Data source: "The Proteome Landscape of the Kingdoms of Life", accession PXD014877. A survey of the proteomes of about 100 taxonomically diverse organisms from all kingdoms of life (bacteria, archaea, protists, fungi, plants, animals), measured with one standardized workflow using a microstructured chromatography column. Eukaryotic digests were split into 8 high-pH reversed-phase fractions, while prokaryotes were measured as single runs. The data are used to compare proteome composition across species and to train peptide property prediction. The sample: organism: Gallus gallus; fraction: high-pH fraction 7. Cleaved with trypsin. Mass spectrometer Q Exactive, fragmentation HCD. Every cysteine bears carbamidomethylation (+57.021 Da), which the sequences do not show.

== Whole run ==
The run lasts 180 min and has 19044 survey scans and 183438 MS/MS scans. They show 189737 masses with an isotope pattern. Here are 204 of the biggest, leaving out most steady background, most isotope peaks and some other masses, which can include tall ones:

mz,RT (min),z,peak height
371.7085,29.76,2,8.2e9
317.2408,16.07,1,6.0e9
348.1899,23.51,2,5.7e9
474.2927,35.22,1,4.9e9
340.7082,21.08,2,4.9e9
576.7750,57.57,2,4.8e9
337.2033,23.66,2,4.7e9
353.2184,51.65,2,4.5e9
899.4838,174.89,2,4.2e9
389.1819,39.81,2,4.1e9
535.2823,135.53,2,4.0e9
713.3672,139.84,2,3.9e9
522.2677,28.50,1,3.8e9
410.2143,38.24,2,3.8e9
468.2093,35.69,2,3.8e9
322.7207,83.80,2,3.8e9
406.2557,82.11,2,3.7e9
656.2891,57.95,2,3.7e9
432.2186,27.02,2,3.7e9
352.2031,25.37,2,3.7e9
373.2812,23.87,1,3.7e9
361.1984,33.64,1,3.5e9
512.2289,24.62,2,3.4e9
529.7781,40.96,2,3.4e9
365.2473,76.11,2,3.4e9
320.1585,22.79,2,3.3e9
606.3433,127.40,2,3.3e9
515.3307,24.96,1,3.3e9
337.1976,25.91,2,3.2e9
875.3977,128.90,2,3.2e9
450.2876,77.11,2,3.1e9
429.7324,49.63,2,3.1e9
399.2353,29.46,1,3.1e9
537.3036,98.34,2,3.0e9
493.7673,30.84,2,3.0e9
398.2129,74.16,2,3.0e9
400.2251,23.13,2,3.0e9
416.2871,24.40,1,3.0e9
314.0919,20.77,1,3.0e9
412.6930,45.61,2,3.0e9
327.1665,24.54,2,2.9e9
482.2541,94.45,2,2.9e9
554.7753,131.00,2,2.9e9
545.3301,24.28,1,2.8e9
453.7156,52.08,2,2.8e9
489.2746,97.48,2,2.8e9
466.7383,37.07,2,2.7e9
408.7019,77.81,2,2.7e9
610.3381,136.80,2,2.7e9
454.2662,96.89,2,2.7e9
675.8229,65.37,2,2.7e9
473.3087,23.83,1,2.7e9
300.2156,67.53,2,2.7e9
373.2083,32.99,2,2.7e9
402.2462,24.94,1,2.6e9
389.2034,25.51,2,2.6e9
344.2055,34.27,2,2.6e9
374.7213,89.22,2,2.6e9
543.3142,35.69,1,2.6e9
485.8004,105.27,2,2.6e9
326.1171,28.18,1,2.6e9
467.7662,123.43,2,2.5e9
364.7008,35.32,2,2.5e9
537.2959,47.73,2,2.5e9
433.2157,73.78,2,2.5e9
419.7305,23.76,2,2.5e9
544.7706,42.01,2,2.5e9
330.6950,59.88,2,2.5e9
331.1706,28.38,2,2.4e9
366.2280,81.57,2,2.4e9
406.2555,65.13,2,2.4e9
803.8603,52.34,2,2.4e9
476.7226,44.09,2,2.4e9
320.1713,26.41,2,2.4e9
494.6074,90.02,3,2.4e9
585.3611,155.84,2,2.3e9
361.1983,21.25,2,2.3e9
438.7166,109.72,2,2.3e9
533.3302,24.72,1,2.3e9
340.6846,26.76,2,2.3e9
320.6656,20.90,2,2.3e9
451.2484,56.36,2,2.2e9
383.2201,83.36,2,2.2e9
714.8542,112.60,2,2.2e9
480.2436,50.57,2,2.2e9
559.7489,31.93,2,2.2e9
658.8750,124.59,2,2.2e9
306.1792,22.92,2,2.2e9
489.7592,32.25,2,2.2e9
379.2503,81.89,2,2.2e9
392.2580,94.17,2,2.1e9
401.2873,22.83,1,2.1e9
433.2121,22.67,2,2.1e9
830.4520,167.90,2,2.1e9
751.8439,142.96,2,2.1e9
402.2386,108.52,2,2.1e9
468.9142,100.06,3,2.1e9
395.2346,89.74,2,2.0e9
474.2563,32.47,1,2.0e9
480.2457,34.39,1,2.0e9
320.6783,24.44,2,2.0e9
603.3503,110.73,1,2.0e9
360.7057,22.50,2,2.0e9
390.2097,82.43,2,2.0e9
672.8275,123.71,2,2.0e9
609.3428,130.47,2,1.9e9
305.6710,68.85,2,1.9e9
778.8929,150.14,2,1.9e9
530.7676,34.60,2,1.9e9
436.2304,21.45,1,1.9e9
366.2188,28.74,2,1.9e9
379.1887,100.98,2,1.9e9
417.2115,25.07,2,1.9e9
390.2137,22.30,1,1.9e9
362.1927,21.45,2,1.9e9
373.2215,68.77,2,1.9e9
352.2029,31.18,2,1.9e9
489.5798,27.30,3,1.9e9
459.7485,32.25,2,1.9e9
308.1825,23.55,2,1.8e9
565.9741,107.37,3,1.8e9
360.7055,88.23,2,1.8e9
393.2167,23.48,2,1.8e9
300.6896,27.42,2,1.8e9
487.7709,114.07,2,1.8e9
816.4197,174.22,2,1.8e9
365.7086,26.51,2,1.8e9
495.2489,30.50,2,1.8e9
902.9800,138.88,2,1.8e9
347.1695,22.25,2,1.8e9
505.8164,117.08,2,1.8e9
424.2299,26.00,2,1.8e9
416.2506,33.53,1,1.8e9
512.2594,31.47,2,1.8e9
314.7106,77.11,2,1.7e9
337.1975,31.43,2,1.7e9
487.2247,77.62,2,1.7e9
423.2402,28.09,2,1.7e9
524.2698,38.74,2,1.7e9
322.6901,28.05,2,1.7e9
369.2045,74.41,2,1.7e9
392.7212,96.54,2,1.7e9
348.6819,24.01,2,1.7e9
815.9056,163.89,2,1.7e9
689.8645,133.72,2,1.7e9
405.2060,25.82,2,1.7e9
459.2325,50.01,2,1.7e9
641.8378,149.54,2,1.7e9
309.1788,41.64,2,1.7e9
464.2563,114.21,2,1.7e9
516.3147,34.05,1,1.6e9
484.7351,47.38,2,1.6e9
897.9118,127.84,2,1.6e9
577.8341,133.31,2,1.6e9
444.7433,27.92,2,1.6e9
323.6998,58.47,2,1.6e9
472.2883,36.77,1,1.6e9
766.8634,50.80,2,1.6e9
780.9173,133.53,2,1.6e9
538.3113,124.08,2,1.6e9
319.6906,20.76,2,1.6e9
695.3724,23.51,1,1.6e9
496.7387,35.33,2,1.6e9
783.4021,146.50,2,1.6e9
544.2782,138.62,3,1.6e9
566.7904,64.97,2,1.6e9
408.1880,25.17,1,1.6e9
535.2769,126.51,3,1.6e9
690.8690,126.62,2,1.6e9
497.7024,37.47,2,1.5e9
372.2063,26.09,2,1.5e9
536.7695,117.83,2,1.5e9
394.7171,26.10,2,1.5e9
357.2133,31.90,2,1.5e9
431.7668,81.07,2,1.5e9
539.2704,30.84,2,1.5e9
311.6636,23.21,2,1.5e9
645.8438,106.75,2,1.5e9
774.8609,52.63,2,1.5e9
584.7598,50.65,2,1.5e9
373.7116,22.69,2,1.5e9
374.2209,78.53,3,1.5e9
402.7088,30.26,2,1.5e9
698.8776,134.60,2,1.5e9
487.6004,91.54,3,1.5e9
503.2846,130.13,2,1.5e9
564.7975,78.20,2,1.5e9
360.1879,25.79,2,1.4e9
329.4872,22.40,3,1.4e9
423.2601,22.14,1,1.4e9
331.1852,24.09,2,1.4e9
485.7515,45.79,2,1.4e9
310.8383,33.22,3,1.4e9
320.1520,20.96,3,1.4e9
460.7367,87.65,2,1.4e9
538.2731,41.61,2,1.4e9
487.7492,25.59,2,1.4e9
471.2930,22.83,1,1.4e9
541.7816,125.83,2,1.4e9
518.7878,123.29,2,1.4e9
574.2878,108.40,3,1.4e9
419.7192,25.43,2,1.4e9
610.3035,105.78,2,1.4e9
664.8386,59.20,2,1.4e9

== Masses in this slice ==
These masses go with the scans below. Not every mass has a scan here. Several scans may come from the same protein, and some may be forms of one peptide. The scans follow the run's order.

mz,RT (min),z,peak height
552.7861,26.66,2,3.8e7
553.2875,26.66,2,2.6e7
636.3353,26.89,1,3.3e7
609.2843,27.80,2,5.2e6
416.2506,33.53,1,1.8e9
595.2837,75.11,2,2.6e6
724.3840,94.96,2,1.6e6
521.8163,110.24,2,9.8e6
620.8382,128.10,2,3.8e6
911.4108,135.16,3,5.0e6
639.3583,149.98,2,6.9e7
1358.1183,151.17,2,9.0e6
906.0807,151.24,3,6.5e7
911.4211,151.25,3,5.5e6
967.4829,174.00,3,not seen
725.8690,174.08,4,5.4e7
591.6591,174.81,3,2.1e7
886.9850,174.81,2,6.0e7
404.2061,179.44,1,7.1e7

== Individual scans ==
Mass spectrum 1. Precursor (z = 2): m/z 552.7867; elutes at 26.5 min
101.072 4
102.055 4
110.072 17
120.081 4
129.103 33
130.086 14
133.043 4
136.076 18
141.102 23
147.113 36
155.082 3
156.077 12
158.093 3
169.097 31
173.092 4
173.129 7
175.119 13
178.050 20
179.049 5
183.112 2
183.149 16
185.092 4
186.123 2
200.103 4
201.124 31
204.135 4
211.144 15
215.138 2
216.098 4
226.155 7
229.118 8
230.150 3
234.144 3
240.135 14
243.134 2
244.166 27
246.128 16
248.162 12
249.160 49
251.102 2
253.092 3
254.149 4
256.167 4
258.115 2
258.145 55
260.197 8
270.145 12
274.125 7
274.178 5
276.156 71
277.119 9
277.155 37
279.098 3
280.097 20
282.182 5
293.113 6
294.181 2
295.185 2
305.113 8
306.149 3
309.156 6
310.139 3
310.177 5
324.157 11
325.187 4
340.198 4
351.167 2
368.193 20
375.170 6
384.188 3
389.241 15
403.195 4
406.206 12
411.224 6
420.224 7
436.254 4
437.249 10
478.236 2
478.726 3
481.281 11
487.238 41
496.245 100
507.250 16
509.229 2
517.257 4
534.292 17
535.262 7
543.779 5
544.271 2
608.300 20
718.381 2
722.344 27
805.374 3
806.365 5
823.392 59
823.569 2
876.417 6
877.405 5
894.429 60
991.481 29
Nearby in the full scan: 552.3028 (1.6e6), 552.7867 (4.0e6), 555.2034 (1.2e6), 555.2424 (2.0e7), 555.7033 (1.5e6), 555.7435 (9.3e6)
What each peak is:
ion	m/z
y1 +R	175.119
y4 +SSA	420.224
y5 +S	507.250
y6 +T	608.300
y7 +N	722.344
y8 +T	823.392
y9 +A	894.429
y10 +P	991.481
y10^2	496.245
b2 +IP	211.144
b3 +A	282.182
y1-17	158.093
y4-17	403.195
y8-18	805.374
y8-17	806.365
y9-18	876.417
y9-17	877.405
y10-18^2	487.238
a2	183.149
precursor-18^2	543.779
precursor-17^2	544.271
int. PAT	270.145
int. PATN	384.188
Best match: IPATNTSSSAR
How sure: 99%

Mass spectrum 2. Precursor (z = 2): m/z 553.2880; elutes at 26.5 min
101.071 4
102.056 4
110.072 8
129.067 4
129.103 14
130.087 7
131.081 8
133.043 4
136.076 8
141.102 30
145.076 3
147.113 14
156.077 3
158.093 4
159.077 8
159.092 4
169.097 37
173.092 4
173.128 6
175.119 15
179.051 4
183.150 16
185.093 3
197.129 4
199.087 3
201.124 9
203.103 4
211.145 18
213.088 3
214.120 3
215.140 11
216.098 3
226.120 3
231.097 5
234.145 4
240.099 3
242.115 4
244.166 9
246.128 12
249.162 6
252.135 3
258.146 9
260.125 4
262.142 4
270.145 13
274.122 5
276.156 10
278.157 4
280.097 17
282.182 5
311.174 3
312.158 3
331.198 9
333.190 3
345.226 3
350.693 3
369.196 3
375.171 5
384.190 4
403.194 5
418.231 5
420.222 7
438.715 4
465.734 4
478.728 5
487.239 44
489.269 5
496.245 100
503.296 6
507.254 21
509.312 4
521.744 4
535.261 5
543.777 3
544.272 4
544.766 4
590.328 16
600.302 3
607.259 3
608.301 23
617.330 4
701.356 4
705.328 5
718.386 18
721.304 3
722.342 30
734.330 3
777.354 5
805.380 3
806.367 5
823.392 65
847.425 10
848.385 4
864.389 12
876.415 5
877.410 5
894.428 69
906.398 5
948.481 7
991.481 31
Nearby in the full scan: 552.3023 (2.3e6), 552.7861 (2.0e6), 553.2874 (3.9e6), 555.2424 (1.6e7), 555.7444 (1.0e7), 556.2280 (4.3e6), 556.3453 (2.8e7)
What each peak is:
ion	m/z
y1 +R	175.119
y3 +SA	333.190
y4 +S	420.222
y5 +S	507.254
y6 +T	608.301
y7 +N	722.342
y8 +T	823.392
y9 +A	894.428
y10 +P	991.481
y10^2	496.245
b2 +IP	211.145
b3 +A	282.182
y1-17	158.093
y4-17	403.194
y8-18	805.380
y8-17	806.367
y9-18	876.415
y9-17	877.410
y9-18^2	438.715
y10-18^2	487.239
a2	183.150
precursor-18^2	543.777
precursor-17^2	544.272
int. SA-28	131.081
int. PA-28	141.102
int. SA	159.077
int. PA	169.097
int. AT	173.092
int. TN	216.098
int. PAT-18	252.135
int. PAT	270.145
int. PATN	384.190
Best match: IPATNTSSSAR via the M+1 peak
How sure: 99%

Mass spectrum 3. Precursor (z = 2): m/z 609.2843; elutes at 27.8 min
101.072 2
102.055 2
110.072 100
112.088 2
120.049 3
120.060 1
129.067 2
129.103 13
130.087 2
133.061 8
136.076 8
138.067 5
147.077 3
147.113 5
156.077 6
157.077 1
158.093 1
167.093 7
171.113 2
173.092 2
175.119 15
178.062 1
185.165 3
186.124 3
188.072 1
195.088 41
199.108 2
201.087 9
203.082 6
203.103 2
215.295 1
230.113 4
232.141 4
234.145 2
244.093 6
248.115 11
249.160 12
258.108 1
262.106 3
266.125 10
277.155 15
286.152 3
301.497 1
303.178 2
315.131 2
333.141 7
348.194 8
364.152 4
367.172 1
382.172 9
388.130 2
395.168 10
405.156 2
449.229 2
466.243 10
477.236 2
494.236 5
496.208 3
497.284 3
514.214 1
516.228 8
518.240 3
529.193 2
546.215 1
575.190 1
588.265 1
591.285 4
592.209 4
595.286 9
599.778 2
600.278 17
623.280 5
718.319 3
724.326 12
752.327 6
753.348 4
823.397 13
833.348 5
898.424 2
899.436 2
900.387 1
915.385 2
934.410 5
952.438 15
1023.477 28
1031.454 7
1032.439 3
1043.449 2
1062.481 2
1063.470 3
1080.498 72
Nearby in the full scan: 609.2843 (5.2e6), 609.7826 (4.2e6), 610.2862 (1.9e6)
What each peak is:
ion	m/z
y1 +R	175.119
y2 +Q	303.178
y3 +Y	466.243
y4 +E	595.286
y5 +E	724.326
y6 +V	823.397
y7 +E	952.438
y8 +A	1023.477
y9 +G	1080.498
b2 +HG	195.088
b3 +A	266.125
b4 +E	395.168
b5 +V	494.236
b6 +E	623.280
b7 +E	752.327
b8 +Y	915.385
b9 +Q	1043.449
y1-17	158.093
y2-17	286.152
y9-18	1062.481
y9-17	1063.470
b3-18	248.115
a2	167.093
a4	367.172
precursor-18^2	600.278
int. GA	129.067
int. AE-28	173.092
int. AE	201.087
int. GAE	258.108
immonium Q	101.072
immonium E	102.055
immonium H	110.072
immonium R-17	112.088
immonium Y	136.076
Best match: HGAEVEEYQR
How sure: 90%

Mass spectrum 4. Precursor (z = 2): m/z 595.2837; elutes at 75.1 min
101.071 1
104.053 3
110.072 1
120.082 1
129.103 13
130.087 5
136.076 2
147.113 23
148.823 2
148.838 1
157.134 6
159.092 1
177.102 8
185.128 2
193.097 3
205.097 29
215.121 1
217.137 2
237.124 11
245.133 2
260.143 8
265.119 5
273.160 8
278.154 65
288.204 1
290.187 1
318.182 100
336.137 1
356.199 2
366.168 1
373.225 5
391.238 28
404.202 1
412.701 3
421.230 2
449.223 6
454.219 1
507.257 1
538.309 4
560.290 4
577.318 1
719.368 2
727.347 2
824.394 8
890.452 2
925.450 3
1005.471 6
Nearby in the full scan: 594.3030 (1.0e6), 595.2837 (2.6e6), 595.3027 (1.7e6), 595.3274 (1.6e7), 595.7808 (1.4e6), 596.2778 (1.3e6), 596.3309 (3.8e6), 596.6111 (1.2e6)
What each peak is:
ion	m/z
y1 +K	147.113
y4 +SSW	507.257
y6 +GY	727.347
y7 +P	824.394
y7^2	412.701
y8 +T	925.450
b2 +TY	265.119
b3 +T	366.168
y1-18	129.103
y1-17	130.087
y8-18^2	454.219
a2	237.124
immonium Y	136.076
immonium W	159.092
Best match: TYTPGYSSWK
How sure: 90%

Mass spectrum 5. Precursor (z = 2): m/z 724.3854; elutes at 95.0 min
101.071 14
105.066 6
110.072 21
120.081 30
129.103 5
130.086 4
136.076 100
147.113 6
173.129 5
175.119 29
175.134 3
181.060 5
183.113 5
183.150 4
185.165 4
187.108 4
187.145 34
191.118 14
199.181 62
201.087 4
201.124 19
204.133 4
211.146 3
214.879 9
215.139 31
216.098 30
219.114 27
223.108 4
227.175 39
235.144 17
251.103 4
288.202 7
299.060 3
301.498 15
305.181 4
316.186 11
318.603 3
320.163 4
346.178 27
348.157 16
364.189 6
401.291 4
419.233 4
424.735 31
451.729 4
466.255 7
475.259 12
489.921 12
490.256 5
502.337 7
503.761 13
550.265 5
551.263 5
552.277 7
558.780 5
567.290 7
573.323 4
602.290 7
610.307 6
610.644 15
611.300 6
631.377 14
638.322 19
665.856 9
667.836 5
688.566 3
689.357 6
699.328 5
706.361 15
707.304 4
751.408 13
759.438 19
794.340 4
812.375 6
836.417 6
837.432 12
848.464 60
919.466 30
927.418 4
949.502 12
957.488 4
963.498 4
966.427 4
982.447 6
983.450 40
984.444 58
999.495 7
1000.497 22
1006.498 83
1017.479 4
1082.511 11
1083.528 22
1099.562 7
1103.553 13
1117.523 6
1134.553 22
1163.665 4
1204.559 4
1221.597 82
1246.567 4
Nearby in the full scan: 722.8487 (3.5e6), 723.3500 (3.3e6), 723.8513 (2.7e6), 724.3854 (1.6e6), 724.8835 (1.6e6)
What each peak is:
ion	m/z
y1 +R	175.119
y2 +L	288.202
y3 +L	401.291
y4 +T	502.337
y5 +E	631.377
y6 +Q	759.438
y7 +C	919.466
y8 +S	1006.498
y8^2	503.761
y9 +Q	1134.553
y10 +S	1221.597
y10^2	611.300
y11^2 +L	667.836
b2 +LL	227.175
y7-17^2	451.729
y9-17	1117.523
y9-18^2	558.780
y10-17	1204.559
y10-18^2	602.290
a2	199.181
immonium Q	101.071
Best match: LLSQSCQETLLR
How sure: 99%

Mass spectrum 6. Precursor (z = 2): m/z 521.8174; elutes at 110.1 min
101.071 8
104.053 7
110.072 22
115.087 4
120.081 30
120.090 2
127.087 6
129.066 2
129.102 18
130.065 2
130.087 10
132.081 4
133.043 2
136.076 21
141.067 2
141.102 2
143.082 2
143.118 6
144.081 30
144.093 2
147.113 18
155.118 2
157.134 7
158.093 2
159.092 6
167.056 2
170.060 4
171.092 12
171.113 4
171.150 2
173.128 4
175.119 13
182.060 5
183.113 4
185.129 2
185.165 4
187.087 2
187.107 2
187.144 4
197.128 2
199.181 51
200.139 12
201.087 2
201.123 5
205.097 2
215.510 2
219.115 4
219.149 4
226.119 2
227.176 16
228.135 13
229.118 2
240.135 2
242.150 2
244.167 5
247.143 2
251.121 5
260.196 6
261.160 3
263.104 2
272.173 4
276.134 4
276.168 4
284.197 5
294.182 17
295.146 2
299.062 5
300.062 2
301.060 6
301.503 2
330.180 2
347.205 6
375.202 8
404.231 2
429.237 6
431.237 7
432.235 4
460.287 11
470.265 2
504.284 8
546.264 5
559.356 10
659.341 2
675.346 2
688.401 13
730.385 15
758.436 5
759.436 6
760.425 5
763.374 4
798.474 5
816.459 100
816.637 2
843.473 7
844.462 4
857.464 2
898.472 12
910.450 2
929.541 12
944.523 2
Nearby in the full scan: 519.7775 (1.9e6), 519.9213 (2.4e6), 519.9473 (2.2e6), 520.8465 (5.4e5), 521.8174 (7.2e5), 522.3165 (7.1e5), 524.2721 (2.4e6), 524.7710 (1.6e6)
What each peak is:
ion	m/z
y1 +R	175.119
y2 +T	276.168
y3 +A	347.205
y4 +L	460.287
y5 +V	559.356
y6 +E	688.401
y7 +A	759.436
y8 +G	816.459
y9 +L	929.541
b2 +LL	227.176
b3 +G	284.197
y1-17	158.093
y3-17	330.180
a2	199.181
int. LGA	242.150
Best match: LLGAEVLATR
How sure: 99%

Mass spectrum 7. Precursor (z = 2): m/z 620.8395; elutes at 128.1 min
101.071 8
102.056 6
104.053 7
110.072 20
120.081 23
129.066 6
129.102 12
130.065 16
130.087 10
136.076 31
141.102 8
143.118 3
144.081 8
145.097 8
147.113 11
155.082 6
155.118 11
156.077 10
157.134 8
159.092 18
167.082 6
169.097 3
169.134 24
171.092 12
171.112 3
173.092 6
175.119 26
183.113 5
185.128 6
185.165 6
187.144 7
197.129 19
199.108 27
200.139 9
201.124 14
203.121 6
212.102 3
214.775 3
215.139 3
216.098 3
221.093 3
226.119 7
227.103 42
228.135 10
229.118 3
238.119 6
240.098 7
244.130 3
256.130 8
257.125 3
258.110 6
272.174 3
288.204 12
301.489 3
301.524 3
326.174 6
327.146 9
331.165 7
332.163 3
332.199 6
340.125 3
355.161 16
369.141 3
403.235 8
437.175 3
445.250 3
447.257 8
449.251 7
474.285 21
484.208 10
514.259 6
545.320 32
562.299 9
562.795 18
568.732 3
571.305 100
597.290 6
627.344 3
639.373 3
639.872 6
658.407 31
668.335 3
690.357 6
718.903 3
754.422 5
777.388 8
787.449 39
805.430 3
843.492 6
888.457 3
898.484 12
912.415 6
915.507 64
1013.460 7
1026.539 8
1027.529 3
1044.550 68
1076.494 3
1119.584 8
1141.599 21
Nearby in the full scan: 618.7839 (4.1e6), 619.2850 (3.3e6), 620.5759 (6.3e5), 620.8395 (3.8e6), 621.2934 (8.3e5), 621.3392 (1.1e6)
What each peak is:
ion	m/z
y1 +R	175.119
y2 +L	288.204
y3 +W	474.285
y4 +A	545.320
y5 +L	658.407
y6 +E	787.449
y7 +Q	915.507
y8 +E	1044.550
y9 +P	1141.599
y9^2	571.305
b2 +VP	197.129
b3 +E	326.174
y7-17	898.484
y7-18^2	449.251
y8-18	1026.539
y8-17	1027.529
y9-18^2	562.299
y9-17^2	562.795
a2	169.134
int. LA-28	157.134
int. LA	185.128
int. PE-28	199.108
int. PE	227.103
int. EQ-18	240.098
int. EQ	258.110
int. PEQ	355.161
int. PEQE	484.208
int. PEQEL	597.290
immonium Q	101.071
immonium E	102.056
immonium W	159.092
Best match: VPEQELAWLR
How sure: 99%

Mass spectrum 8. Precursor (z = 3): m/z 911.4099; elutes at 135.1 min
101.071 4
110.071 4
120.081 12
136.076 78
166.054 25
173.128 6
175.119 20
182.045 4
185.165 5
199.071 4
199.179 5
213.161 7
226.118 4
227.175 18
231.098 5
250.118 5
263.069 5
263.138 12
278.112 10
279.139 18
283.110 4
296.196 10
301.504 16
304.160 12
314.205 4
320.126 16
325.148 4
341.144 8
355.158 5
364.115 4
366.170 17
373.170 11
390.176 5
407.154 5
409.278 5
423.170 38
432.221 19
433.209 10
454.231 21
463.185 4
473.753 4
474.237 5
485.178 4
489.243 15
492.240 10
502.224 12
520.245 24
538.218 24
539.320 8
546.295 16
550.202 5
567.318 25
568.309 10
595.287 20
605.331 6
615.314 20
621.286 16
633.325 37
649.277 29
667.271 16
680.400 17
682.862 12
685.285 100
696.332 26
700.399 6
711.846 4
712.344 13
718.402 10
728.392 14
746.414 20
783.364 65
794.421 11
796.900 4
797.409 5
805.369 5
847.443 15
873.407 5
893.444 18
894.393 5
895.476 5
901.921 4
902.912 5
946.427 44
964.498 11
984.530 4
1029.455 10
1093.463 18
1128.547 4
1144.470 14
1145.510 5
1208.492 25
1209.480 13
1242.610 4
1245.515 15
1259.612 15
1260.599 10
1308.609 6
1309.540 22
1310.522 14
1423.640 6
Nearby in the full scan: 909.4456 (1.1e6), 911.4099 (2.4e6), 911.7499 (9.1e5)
What each peak is:
ion	m/z
y1 +R	175.119
y2 +E	304.160
y3 +Q	432.221
y4 +Y	595.287
y5 +T	696.332
y6 +S	783.364
y7 +Y	946.427
y8 +M[Oxidation]	1093.463
y9 +D	1208.492
y10 +T	1309.540
b4	454.231
b5 +I	567.318
b6 +I	680.400
b11-17	1242.610
a5	539.320
int. PQD	341.144
immonium Q	101.071
immonium Y	136.076
Best match: LPQDIINTSYNYTDM[Oxidation]YSTYQER via the M+1 peak
How sure: 85%
Competing matches: LPQDIINTSYN[Deamidated]YTDM[Oxidation]YSTYQER, probability 10%
The extra dalton could be deamidation or an isotope peak.

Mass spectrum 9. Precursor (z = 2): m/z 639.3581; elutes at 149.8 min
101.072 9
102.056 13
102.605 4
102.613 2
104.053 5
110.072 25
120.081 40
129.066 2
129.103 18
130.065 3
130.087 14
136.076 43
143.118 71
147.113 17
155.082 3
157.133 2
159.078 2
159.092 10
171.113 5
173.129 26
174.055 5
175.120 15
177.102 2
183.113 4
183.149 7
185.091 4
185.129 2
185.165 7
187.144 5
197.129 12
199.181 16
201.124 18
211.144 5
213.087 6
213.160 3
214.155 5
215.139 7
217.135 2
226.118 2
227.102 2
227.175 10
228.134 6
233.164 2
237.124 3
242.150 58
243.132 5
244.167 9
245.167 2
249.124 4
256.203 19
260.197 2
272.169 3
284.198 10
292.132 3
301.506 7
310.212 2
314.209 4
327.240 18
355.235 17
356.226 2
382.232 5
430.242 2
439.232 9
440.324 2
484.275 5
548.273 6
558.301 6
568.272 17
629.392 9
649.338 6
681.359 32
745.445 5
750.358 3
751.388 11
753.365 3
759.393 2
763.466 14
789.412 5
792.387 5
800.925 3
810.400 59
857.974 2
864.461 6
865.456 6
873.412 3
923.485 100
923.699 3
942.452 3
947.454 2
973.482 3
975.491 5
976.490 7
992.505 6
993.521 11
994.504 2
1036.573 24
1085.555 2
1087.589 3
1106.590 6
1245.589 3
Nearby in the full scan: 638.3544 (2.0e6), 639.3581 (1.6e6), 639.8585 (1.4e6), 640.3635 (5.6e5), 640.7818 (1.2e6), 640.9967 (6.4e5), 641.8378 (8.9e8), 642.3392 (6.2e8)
What each peak is:
ion	m/z
y1 +R	175.120
y3 +TY	439.232
y4 +E	568.272
y5 +I	681.359
y6 +E	810.400
y7 +L	923.485
y8 +I	1036.573
b2 +AG	129.066
b3 +L	242.150
b4 +I	355.235
y6-18	792.387
a2	101.072
a3	214.155
a4	327.240
int. GLI	284.198
immonium E	102.056
immonium Y	136.076
Best match: AGLILEIETYR
How sure: 99%

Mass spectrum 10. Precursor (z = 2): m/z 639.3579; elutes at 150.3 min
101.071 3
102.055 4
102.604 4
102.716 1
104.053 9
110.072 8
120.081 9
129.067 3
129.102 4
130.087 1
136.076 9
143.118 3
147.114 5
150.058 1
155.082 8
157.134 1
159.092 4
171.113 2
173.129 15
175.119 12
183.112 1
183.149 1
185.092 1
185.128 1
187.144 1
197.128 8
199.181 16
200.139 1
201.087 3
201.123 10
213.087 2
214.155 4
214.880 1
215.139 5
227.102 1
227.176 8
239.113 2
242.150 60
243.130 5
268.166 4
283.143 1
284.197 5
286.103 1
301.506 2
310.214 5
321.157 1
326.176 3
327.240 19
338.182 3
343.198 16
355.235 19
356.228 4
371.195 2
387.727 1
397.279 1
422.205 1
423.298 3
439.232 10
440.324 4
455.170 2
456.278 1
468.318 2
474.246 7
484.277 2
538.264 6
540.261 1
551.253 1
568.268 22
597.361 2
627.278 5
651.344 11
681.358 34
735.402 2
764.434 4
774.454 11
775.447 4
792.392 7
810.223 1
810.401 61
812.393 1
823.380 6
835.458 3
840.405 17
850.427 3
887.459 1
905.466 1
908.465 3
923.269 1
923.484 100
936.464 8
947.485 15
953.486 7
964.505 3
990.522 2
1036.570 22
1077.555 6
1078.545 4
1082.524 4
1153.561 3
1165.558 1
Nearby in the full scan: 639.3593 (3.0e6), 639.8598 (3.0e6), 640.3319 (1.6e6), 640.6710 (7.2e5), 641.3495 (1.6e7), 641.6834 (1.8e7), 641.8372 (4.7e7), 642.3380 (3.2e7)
Same precursor as scan 9. The peaks in common include scan 9's b4, y1, y3, y4, y5, y6, y7 and y8.
What each peak is:
ion	m/z
y1 +R	175.119
y2 +Y	338.182
y3 +T	439.232
y4 +E	568.268
y5 +I	681.358
y6 +E	810.401
y7 +L	923.484
y8 +I	1036.570
b2 +AG	129.067
b3 +L	242.150
b4 +I	355.235
b5 +L	468.318
b6 +E	597.361
y2-17	321.157
y3-17	422.205
y6-18	792.392
y7-18	905.466
a2	101.071
a3	214.155
a4	327.240
a5	440.324
int. GL-28	143.118
int. GL	171.113
int. LI-28	199.181
int. LI	227.176
int. GLI	284.197
int. GLIL	397.279
immonium E	102.055
immonium Y	136.076
Best match: AGLILEIETYR
How sure: 99%

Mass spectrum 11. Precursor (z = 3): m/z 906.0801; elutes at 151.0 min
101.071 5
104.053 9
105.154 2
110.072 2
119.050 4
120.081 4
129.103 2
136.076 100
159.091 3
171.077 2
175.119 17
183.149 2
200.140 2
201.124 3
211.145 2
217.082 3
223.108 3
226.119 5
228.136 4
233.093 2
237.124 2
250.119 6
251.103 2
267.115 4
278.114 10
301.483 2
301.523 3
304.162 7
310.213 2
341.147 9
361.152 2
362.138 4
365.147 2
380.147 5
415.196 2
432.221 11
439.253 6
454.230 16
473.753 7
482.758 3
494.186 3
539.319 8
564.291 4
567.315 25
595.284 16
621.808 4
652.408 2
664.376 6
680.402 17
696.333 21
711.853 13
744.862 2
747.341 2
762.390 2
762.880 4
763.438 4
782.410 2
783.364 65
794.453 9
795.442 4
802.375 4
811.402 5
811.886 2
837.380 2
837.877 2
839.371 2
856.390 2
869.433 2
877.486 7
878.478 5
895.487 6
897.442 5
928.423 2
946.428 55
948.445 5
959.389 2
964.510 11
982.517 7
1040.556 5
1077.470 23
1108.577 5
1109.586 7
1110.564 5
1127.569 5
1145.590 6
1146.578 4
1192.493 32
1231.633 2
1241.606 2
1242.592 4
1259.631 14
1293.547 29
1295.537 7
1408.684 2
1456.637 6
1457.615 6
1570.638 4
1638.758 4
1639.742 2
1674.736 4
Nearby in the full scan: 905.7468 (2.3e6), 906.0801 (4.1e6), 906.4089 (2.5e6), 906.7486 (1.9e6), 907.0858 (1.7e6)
What each peak is:
ion	m/z
y1 +R	175.119
y2 +E	304.162
y3 +Q	432.221
y4 +Y	595.284
y5 +T	696.333
y6 +S	783.364
y7 +Y	946.428
y8 +M	1077.470
y9 +D	1192.493
y10 +T	1293.547
y12 +NY	1570.638
b2 +LP	211.145
b4 +QD	454.230
b5 +I	567.315
b6 +I	680.402
b8 +NT	895.487
b9 +S	982.517
b10 +Y	1145.590
b11 +N	1259.631
b14 +YTD	1638.758
y3-17	415.196
y7-18	928.423
b8-18	877.486
b9-18	964.510
b10-18	1127.569
b11-18	1241.606
b11-17	1242.592
a2	183.149
a5	539.319
a6	652.408
a11	1231.633
int. IN-28	200.140
int. TD	217.082
int. SY-28	223.108
int. PQ	226.119
int. IN	228.136
int. SY-18	233.093
int. YN-28	250.119
int. SY	251.103
int. YN	278.114
int. PQD	341.147
int. YTD-18	362.138
int. SYN	365.147
int. YTD	380.147
int. NYTD	494.186
immonium Q	101.071
immonium M	104.053
immonium Y	136.076
Best match: LPQDIINTSYNYTDMYSTYQER via the M+1 peak
How sure: 98%

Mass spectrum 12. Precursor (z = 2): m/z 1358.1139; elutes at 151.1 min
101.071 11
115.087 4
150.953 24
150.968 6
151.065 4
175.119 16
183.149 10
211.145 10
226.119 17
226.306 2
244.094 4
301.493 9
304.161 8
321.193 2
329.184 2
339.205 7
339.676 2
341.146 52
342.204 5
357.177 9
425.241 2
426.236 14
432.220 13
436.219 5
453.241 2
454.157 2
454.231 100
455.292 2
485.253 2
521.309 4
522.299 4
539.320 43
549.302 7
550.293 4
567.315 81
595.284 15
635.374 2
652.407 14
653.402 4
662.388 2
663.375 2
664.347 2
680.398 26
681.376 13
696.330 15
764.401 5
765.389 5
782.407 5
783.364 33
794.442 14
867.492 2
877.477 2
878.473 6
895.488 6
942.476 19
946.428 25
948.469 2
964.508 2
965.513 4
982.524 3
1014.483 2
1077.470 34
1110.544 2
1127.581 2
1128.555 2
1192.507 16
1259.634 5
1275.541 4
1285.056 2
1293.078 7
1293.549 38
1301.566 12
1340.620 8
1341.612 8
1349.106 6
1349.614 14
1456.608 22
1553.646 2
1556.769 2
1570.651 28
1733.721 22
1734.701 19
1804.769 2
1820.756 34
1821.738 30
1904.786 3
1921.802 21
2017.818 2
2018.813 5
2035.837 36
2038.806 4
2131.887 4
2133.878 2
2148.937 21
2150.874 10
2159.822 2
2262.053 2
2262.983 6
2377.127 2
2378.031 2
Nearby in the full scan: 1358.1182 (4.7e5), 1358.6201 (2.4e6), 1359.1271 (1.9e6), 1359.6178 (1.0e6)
What each peak is:
ion	m/z
y1 +R	175.119
y2 +E	304.161
y3 +Q	432.220
y4 +Y	595.284
y5 +T	696.330
y6 +S	783.364
y7 +Y	946.428
y8 +M	1077.470
y9 +D	1192.507
y10 +T	1293.549
y11 +Y	1456.608
y12 +N	1570.651
y13 +Y	1733.721
y14 +S	1820.756
y15 +T	1921.802
y16 +N	2035.837
y17 +I	2148.937
y21^2	1301.566
b2 +LP	211.145
b3 +Q	339.205
b4 +D	454.231
b5 +I	567.315
b6 +I	680.398
b7 +N	794.442
b8 +T	895.488
b9 +S	982.524
b11 +YN	1259.634
y10-18	1275.541
y15-17	1904.786
y16-18	2017.818
y16-17	2018.813
y17-17	2131.887
y21-17^2	1293.078
b3-18	321.193
b4-18	436.219
b5-18	549.302
b5-17	550.293
b6-18	662.388
b6-17	663.375
b8-18	877.477
b8-17	878.473
b9-18	964.508
b10-18	1127.581
b10-17	1128.555
a2	183.149
a4	426.236
a5	539.320
a6	652.407
a8	867.492
precursor-18^2	1349.106
precursor-17^2	1349.614
int. PQ	226.119
int. QD	244.094
int. INT	329.184
int. PQD	341.146
int. DII	342.204
int. QDI	357.177
immonium Q	101.071
Best match: LPQDIINTSYNYTDMYSTYQER
How sure: 99%

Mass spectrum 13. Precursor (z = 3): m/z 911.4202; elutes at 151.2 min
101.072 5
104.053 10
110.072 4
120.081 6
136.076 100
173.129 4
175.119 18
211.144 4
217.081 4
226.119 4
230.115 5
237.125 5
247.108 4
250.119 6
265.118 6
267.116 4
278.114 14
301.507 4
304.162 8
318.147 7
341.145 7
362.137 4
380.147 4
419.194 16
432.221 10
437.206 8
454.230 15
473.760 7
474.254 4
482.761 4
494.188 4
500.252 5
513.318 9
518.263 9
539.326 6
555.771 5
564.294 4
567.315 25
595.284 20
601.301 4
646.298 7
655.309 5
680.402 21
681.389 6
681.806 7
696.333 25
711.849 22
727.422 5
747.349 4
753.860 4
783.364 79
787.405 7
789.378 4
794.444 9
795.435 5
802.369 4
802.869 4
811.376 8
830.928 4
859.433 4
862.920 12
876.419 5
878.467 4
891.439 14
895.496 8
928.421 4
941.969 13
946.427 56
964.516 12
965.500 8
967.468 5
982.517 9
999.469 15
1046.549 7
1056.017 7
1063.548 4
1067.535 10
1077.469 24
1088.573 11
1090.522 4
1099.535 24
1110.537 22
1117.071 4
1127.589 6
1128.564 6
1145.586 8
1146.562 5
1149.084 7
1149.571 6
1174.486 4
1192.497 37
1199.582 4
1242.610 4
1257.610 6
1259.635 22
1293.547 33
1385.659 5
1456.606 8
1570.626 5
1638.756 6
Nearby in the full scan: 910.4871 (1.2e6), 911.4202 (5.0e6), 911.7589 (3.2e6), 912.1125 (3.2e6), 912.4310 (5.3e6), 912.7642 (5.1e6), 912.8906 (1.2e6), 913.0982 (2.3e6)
What each peak is:
ion	m/z
y1 +R	175.119
y2 +E	304.162
y3 +Q	432.221
y4 +Y	595.284
y5 +T	696.333
y6 +S	783.364
y7 +Y	946.427
b2 +LP	211.144
b4 +QD	454.230
b5 +I	567.315
b6 +I	680.402
b7 +N	794.444
b8 +T	895.496
b9 +S	982.517
b10 +Y	1145.586
b11 +N	1259.635
b14 +YTD	1638.756
y7-18	928.421
b4-17	437.206
b8-17	878.467
b9-18	964.516
b9-17	965.500
b10-17	1128.564
b11-17	1242.610
int. TD	217.081
int. PQ	226.119
int. YT-28	237.125
int. YT-18	247.108
int. YN-28	250.119
int. YT	265.118
int. YN	278.114
int. PQD	341.145
int. YTD-18	362.137
int. YTD	380.147
int. NYTD	494.188
immonium Q	101.072
immonium M	104.053
immonium Y	136.076
Best match: LPQDIINTSYNYTDM[Oxidation]YSTYQER via the M+1 peak
How sure: 90%

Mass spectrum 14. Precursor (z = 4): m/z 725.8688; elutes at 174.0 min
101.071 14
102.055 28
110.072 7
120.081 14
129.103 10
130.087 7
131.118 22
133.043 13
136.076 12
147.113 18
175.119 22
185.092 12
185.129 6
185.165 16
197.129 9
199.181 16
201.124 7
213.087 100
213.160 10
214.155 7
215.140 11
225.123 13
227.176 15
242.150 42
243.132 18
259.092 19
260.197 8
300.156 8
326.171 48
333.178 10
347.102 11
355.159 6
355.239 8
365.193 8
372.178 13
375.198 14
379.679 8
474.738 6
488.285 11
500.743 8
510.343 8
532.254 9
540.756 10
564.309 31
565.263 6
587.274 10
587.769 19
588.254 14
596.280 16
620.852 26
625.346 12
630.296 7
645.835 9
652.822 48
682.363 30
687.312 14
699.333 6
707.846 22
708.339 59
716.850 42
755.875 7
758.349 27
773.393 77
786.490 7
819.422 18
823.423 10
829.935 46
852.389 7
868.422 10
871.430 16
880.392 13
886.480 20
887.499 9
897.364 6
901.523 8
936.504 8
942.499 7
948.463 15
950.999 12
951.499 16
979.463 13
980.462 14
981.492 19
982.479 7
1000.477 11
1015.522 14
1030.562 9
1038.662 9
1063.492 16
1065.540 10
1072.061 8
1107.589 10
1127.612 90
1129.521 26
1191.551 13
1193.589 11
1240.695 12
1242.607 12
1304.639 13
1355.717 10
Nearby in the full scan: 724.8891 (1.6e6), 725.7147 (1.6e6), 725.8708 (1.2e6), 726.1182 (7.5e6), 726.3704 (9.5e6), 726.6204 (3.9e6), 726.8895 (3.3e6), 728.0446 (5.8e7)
What each peak is:
ion	m/z
y1 +R	175.119
y3 +AE	375.198
y4 +L	488.285
y5 +H	625.346
y6 +G	682.363
y7 +H	819.422
y8 +E	948.463
y8^2	474.738
y9 +D	1063.492
y9^2	532.254
y10 +Q	1191.551
y10^2	596.280
y11 +L	1304.639
y11^2	652.822
y12^2 +Q	716.850
y13^2 +L	773.393
y14^2 +L	829.935
y15^2 +L	886.480
y16^2 +E	950.999
y17^2 +E	1015.522
y18^2 +L	1072.061
y19^2 +A	1107.589
b2 +LQ	242.150
b6	687.312
b7 +A	758.349
b8 +L	871.430
b9 +E	1000.477
b10 +E	1129.521
b11 +L	1242.607
y10-18^2	587.274
y10-17^2	587.769
y12-18^2	707.846
y12-17^2	708.339
b2-17	225.123
b9-18	982.479
a2	214.155
int. AL	185.129
int. LL-28	199.181
int. LE-28	215.140
int. LL	227.176
int. LE	243.132
int. EE	259.092
int. GEC	347.102
int. LEE	372.178
immonium Q	101.071
immonium E	102.055
immonium H	110.072
immonium C(cam)	133.043
y16^2 isotope	951.499
Best match: LQGECVALEELLLQLQDEHGHLAER
How sure: 99%

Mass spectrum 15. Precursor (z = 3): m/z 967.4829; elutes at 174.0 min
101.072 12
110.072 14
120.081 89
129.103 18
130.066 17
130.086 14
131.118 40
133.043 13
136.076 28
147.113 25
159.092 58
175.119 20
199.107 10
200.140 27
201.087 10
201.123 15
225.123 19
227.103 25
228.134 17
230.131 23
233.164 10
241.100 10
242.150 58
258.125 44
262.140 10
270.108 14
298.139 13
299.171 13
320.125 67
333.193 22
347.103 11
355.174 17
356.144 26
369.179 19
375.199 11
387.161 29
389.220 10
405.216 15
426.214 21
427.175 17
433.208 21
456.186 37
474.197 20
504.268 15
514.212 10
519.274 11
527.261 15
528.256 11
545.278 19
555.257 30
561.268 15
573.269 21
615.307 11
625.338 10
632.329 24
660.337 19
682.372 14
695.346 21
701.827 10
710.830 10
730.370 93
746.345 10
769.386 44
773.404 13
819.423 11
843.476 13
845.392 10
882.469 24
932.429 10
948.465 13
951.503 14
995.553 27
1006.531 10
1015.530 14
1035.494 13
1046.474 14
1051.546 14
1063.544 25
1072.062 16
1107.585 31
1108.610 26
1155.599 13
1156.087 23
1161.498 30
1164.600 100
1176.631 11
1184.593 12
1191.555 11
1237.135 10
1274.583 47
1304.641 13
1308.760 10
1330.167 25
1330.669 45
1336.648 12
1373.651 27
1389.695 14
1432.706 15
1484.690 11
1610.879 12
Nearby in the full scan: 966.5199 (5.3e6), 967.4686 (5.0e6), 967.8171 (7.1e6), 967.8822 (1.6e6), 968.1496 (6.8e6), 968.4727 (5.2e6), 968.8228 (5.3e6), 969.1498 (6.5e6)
The same neutral mass as scan 14, in a different charge state and at about the same time. The peaks in common include that scan's y7, y8, y10, y11, y13^2, y17^2, y18^2 and y19^2.
What each peak is:
ion	m/z
y1 +R	175.119
y3 +AE	375.199
y5 +HL	625.338
y6 +G	682.372
y7 +H	819.423
y8 +E	948.465
y10 +QD	1191.555
y11 +L	1304.641
y12 +Q	1432.706
y13^2 +L	773.404
y17^2	1015.530
y18^2 +L	1072.062
y19^2 +A	1107.585
y21^2 +CV	1237.135
y23^2 +GE	1330.167
b2 +LQ	242.150
b3 +G	299.171
y9-17	1046.474
y17-18^2	1006.531
y18-17^2	1063.544
b2-17	225.123
immonium Q	101.072
immonium H	110.072
immonium C(cam)	133.043
y23^2 isotope	1330.669
Best match: LQGECVALEELLLQLQDEHGHLAER
How sure: 90%
Competing matches: WAESVPEEASGFSNTSLILLHQLEDK, probability 5%
The evidence is split between these peptides.
Likely interfering peptide: GDFIQVLDNSDPNWWK (2+, m/z 967.46): y1 147.113, b3 320.125, y2 333.193, b4 433.208, y3 519.274, b5 561.268, b6 660.337, y5 730.370, y6 845.392, y7 932.429, y9 1161.498, y10 1274.583, y11 1373.651

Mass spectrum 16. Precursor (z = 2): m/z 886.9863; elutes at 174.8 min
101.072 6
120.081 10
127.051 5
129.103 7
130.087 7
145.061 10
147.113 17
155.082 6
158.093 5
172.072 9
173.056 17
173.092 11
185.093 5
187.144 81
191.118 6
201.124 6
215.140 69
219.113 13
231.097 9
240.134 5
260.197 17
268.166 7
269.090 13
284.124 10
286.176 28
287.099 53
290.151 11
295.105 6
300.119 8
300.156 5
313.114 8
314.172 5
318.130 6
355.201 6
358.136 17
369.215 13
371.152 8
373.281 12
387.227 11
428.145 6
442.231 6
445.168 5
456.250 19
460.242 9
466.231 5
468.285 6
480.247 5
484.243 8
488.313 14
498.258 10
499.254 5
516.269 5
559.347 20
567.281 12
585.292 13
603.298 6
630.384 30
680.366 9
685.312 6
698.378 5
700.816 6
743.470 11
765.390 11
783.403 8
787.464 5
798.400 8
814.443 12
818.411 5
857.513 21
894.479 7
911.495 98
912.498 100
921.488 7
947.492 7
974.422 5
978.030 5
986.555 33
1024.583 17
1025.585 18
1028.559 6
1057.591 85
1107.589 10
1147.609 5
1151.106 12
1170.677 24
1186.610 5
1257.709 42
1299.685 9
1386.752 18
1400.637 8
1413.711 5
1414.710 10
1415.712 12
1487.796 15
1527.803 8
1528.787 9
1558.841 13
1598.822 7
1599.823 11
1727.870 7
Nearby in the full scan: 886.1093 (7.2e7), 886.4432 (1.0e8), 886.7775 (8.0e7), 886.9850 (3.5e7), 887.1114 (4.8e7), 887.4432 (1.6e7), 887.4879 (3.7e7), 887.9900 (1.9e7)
What each peak is:
ion	m/z
y1 +K	147.113
y2 +L	260.197
y3 +I	373.281
y4 +D	488.313
y5 +A	559.347
y6 +A	630.384
y7 +I	743.470
y8 +N	857.513
y9 +E	986.555
y10 +A	1057.591
y11 +I	1170.677
y12 +S	1257.709
y13 +E	1386.752
y14 +T	1487.796
y15 +A	1558.841
b2 +TL	215.140
b3 +A	286.176
b4 +T	387.227
b5 +E	516.269
b6 +S	603.298
y1-18	129.103
y1-17	130.087
b3-18	268.166
b4-18	369.215
b5-18	498.258
b6-18	585.292
b7-18	698.378
a2	187.144
int. AT-18	155.082
int. AT	173.092
int. SI	201.124
int. TE	231.097
int. TES-18	300.119
int. ADI	300.156
int. IAE	314.172
int. TES	318.130
Best match: TLATESIAENIAADILK
How sure: 99%

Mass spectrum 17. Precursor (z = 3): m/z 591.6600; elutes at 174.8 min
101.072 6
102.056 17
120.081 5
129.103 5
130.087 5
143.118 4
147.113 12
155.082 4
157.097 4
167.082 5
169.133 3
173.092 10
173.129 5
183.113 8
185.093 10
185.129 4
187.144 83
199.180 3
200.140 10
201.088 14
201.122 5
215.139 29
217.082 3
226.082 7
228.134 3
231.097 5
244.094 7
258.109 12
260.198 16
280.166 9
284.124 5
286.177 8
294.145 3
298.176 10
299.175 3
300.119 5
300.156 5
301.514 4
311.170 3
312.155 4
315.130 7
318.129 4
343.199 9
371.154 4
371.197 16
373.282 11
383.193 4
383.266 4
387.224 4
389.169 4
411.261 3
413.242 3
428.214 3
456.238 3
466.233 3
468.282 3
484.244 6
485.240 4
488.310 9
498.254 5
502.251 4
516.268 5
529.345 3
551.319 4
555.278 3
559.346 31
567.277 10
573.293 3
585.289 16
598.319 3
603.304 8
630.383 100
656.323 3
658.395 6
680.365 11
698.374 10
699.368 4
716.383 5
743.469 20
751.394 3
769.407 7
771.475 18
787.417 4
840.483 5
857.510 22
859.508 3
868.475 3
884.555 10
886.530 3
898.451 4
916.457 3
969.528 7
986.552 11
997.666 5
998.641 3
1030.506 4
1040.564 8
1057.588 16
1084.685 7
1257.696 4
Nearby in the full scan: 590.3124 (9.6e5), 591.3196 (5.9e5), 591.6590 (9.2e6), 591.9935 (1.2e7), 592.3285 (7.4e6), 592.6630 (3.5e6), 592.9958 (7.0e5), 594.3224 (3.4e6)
The same neutral mass as scan 16, at another charge and at about the same time. Recurring here: that scan's y4, y5, y6, y7, y8, y9, y10 and y12.
What each peak is:
ion	m/z
y1 +K	147.113
y2 +L	260.198
y3 +I	373.282
y3^2	187.144
y4 +D	488.310
y5 +A	559.346
y6 +A	630.383
y7 +I	743.469
y8 +N	857.510
y9 +E	986.552
y10 +A	1057.588
y12 +SI	1257.696
b2 +TL	215.139
b3 +A	286.177
b4 +T	387.224
b5 +E	516.268
b6 +S	603.304
b7 +I	716.383
b8 +A	787.417
b9 +E	916.457
b10 +N	1030.506
y1-18	129.103
y1-17	130.087
y8-17	840.483
y9-17	969.528
y10-17	1040.564
b5-18	498.254
b6-18	585.289
b7-18	698.374
b8-18	769.407
b9-18	898.451
int. AT-18	155.082
int. AT	173.092
int. SI-28	173.129
int. SI-18	183.113
int. LA	185.129
int. NI-28	200.140
int. AE	201.088
int. SI	201.122
int. ES	217.082
int. EN-18	226.082
int. NI	228.134
int. TE	231.097
int. EN	244.094
int. AAD	258.109
int. TES-18	300.119
int. ADI	300.156
int. AEN	315.130
int. TES	318.129
int. ATES	389.169
int. ADIL	413.242
int. IAEN	428.214
immonium E	102.056
Best match: TLATESIAENIAADILK
How sure: 99%

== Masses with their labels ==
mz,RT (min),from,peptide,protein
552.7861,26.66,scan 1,IPATNTSSSAR,Synemin (Q90662)
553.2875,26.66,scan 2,IPATNTSSSAR via the M+1 peak,Synemin (Q90662)
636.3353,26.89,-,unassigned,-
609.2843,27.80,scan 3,HGAEVEEYQR,Synemin (Q90662)
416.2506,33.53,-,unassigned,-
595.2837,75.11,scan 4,TYTPGYSSWK,Synemin (Q90662)
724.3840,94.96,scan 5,LLSQSCQETLLR,Synemin (Q90662)
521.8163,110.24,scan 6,LLGAEVLATR,Synemin (Q90662)
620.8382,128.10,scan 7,VPEQELAWLR,Synemin (Q90662)
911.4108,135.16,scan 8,LPQDIINTSYNYTDM[Oxidation]YSTYQER via the M+1 peak,Synemin (Q90662)
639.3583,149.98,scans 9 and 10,AGLILEIETYR,Synemin (Q90662)
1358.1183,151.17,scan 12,LPQDIINTSYNYTDMYSTYQER,Synemin (Q90662)
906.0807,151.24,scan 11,LPQDIINTSYNYTDMYSTYQER via the M+1 peak,Synemin (Q90662)
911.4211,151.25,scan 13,LPQDIINTSYNYTDM[Oxidation]YSTYQER via the M+1 peak,Synemin (Q90662)
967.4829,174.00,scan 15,LQGECVALEELLLQLQDEHGHLAER,Synemin (Q90662)
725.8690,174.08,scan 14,LQGECVALEELLLQLQDEHGHLAER,Synemin (Q90662)
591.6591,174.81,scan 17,TLATESIAENIAADILK,Synemin (Q90662)
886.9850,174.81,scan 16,TLATESIAENIAADILK,Synemin (Q90662)
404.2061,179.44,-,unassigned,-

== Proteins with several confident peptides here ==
- Scans 1, 2, 3, 4, 5, 6, 7, 8, 9, 10, 11, 12, 13, 14, 15, 16 and 17: 10 peptides of Synemin (Q90662). These scans cover residues 56-65, 94-103, 120-144, 181-192, 254-263, 294-304, 326-347, 365-375, 424-433 and 692-708 of its 1604 residues.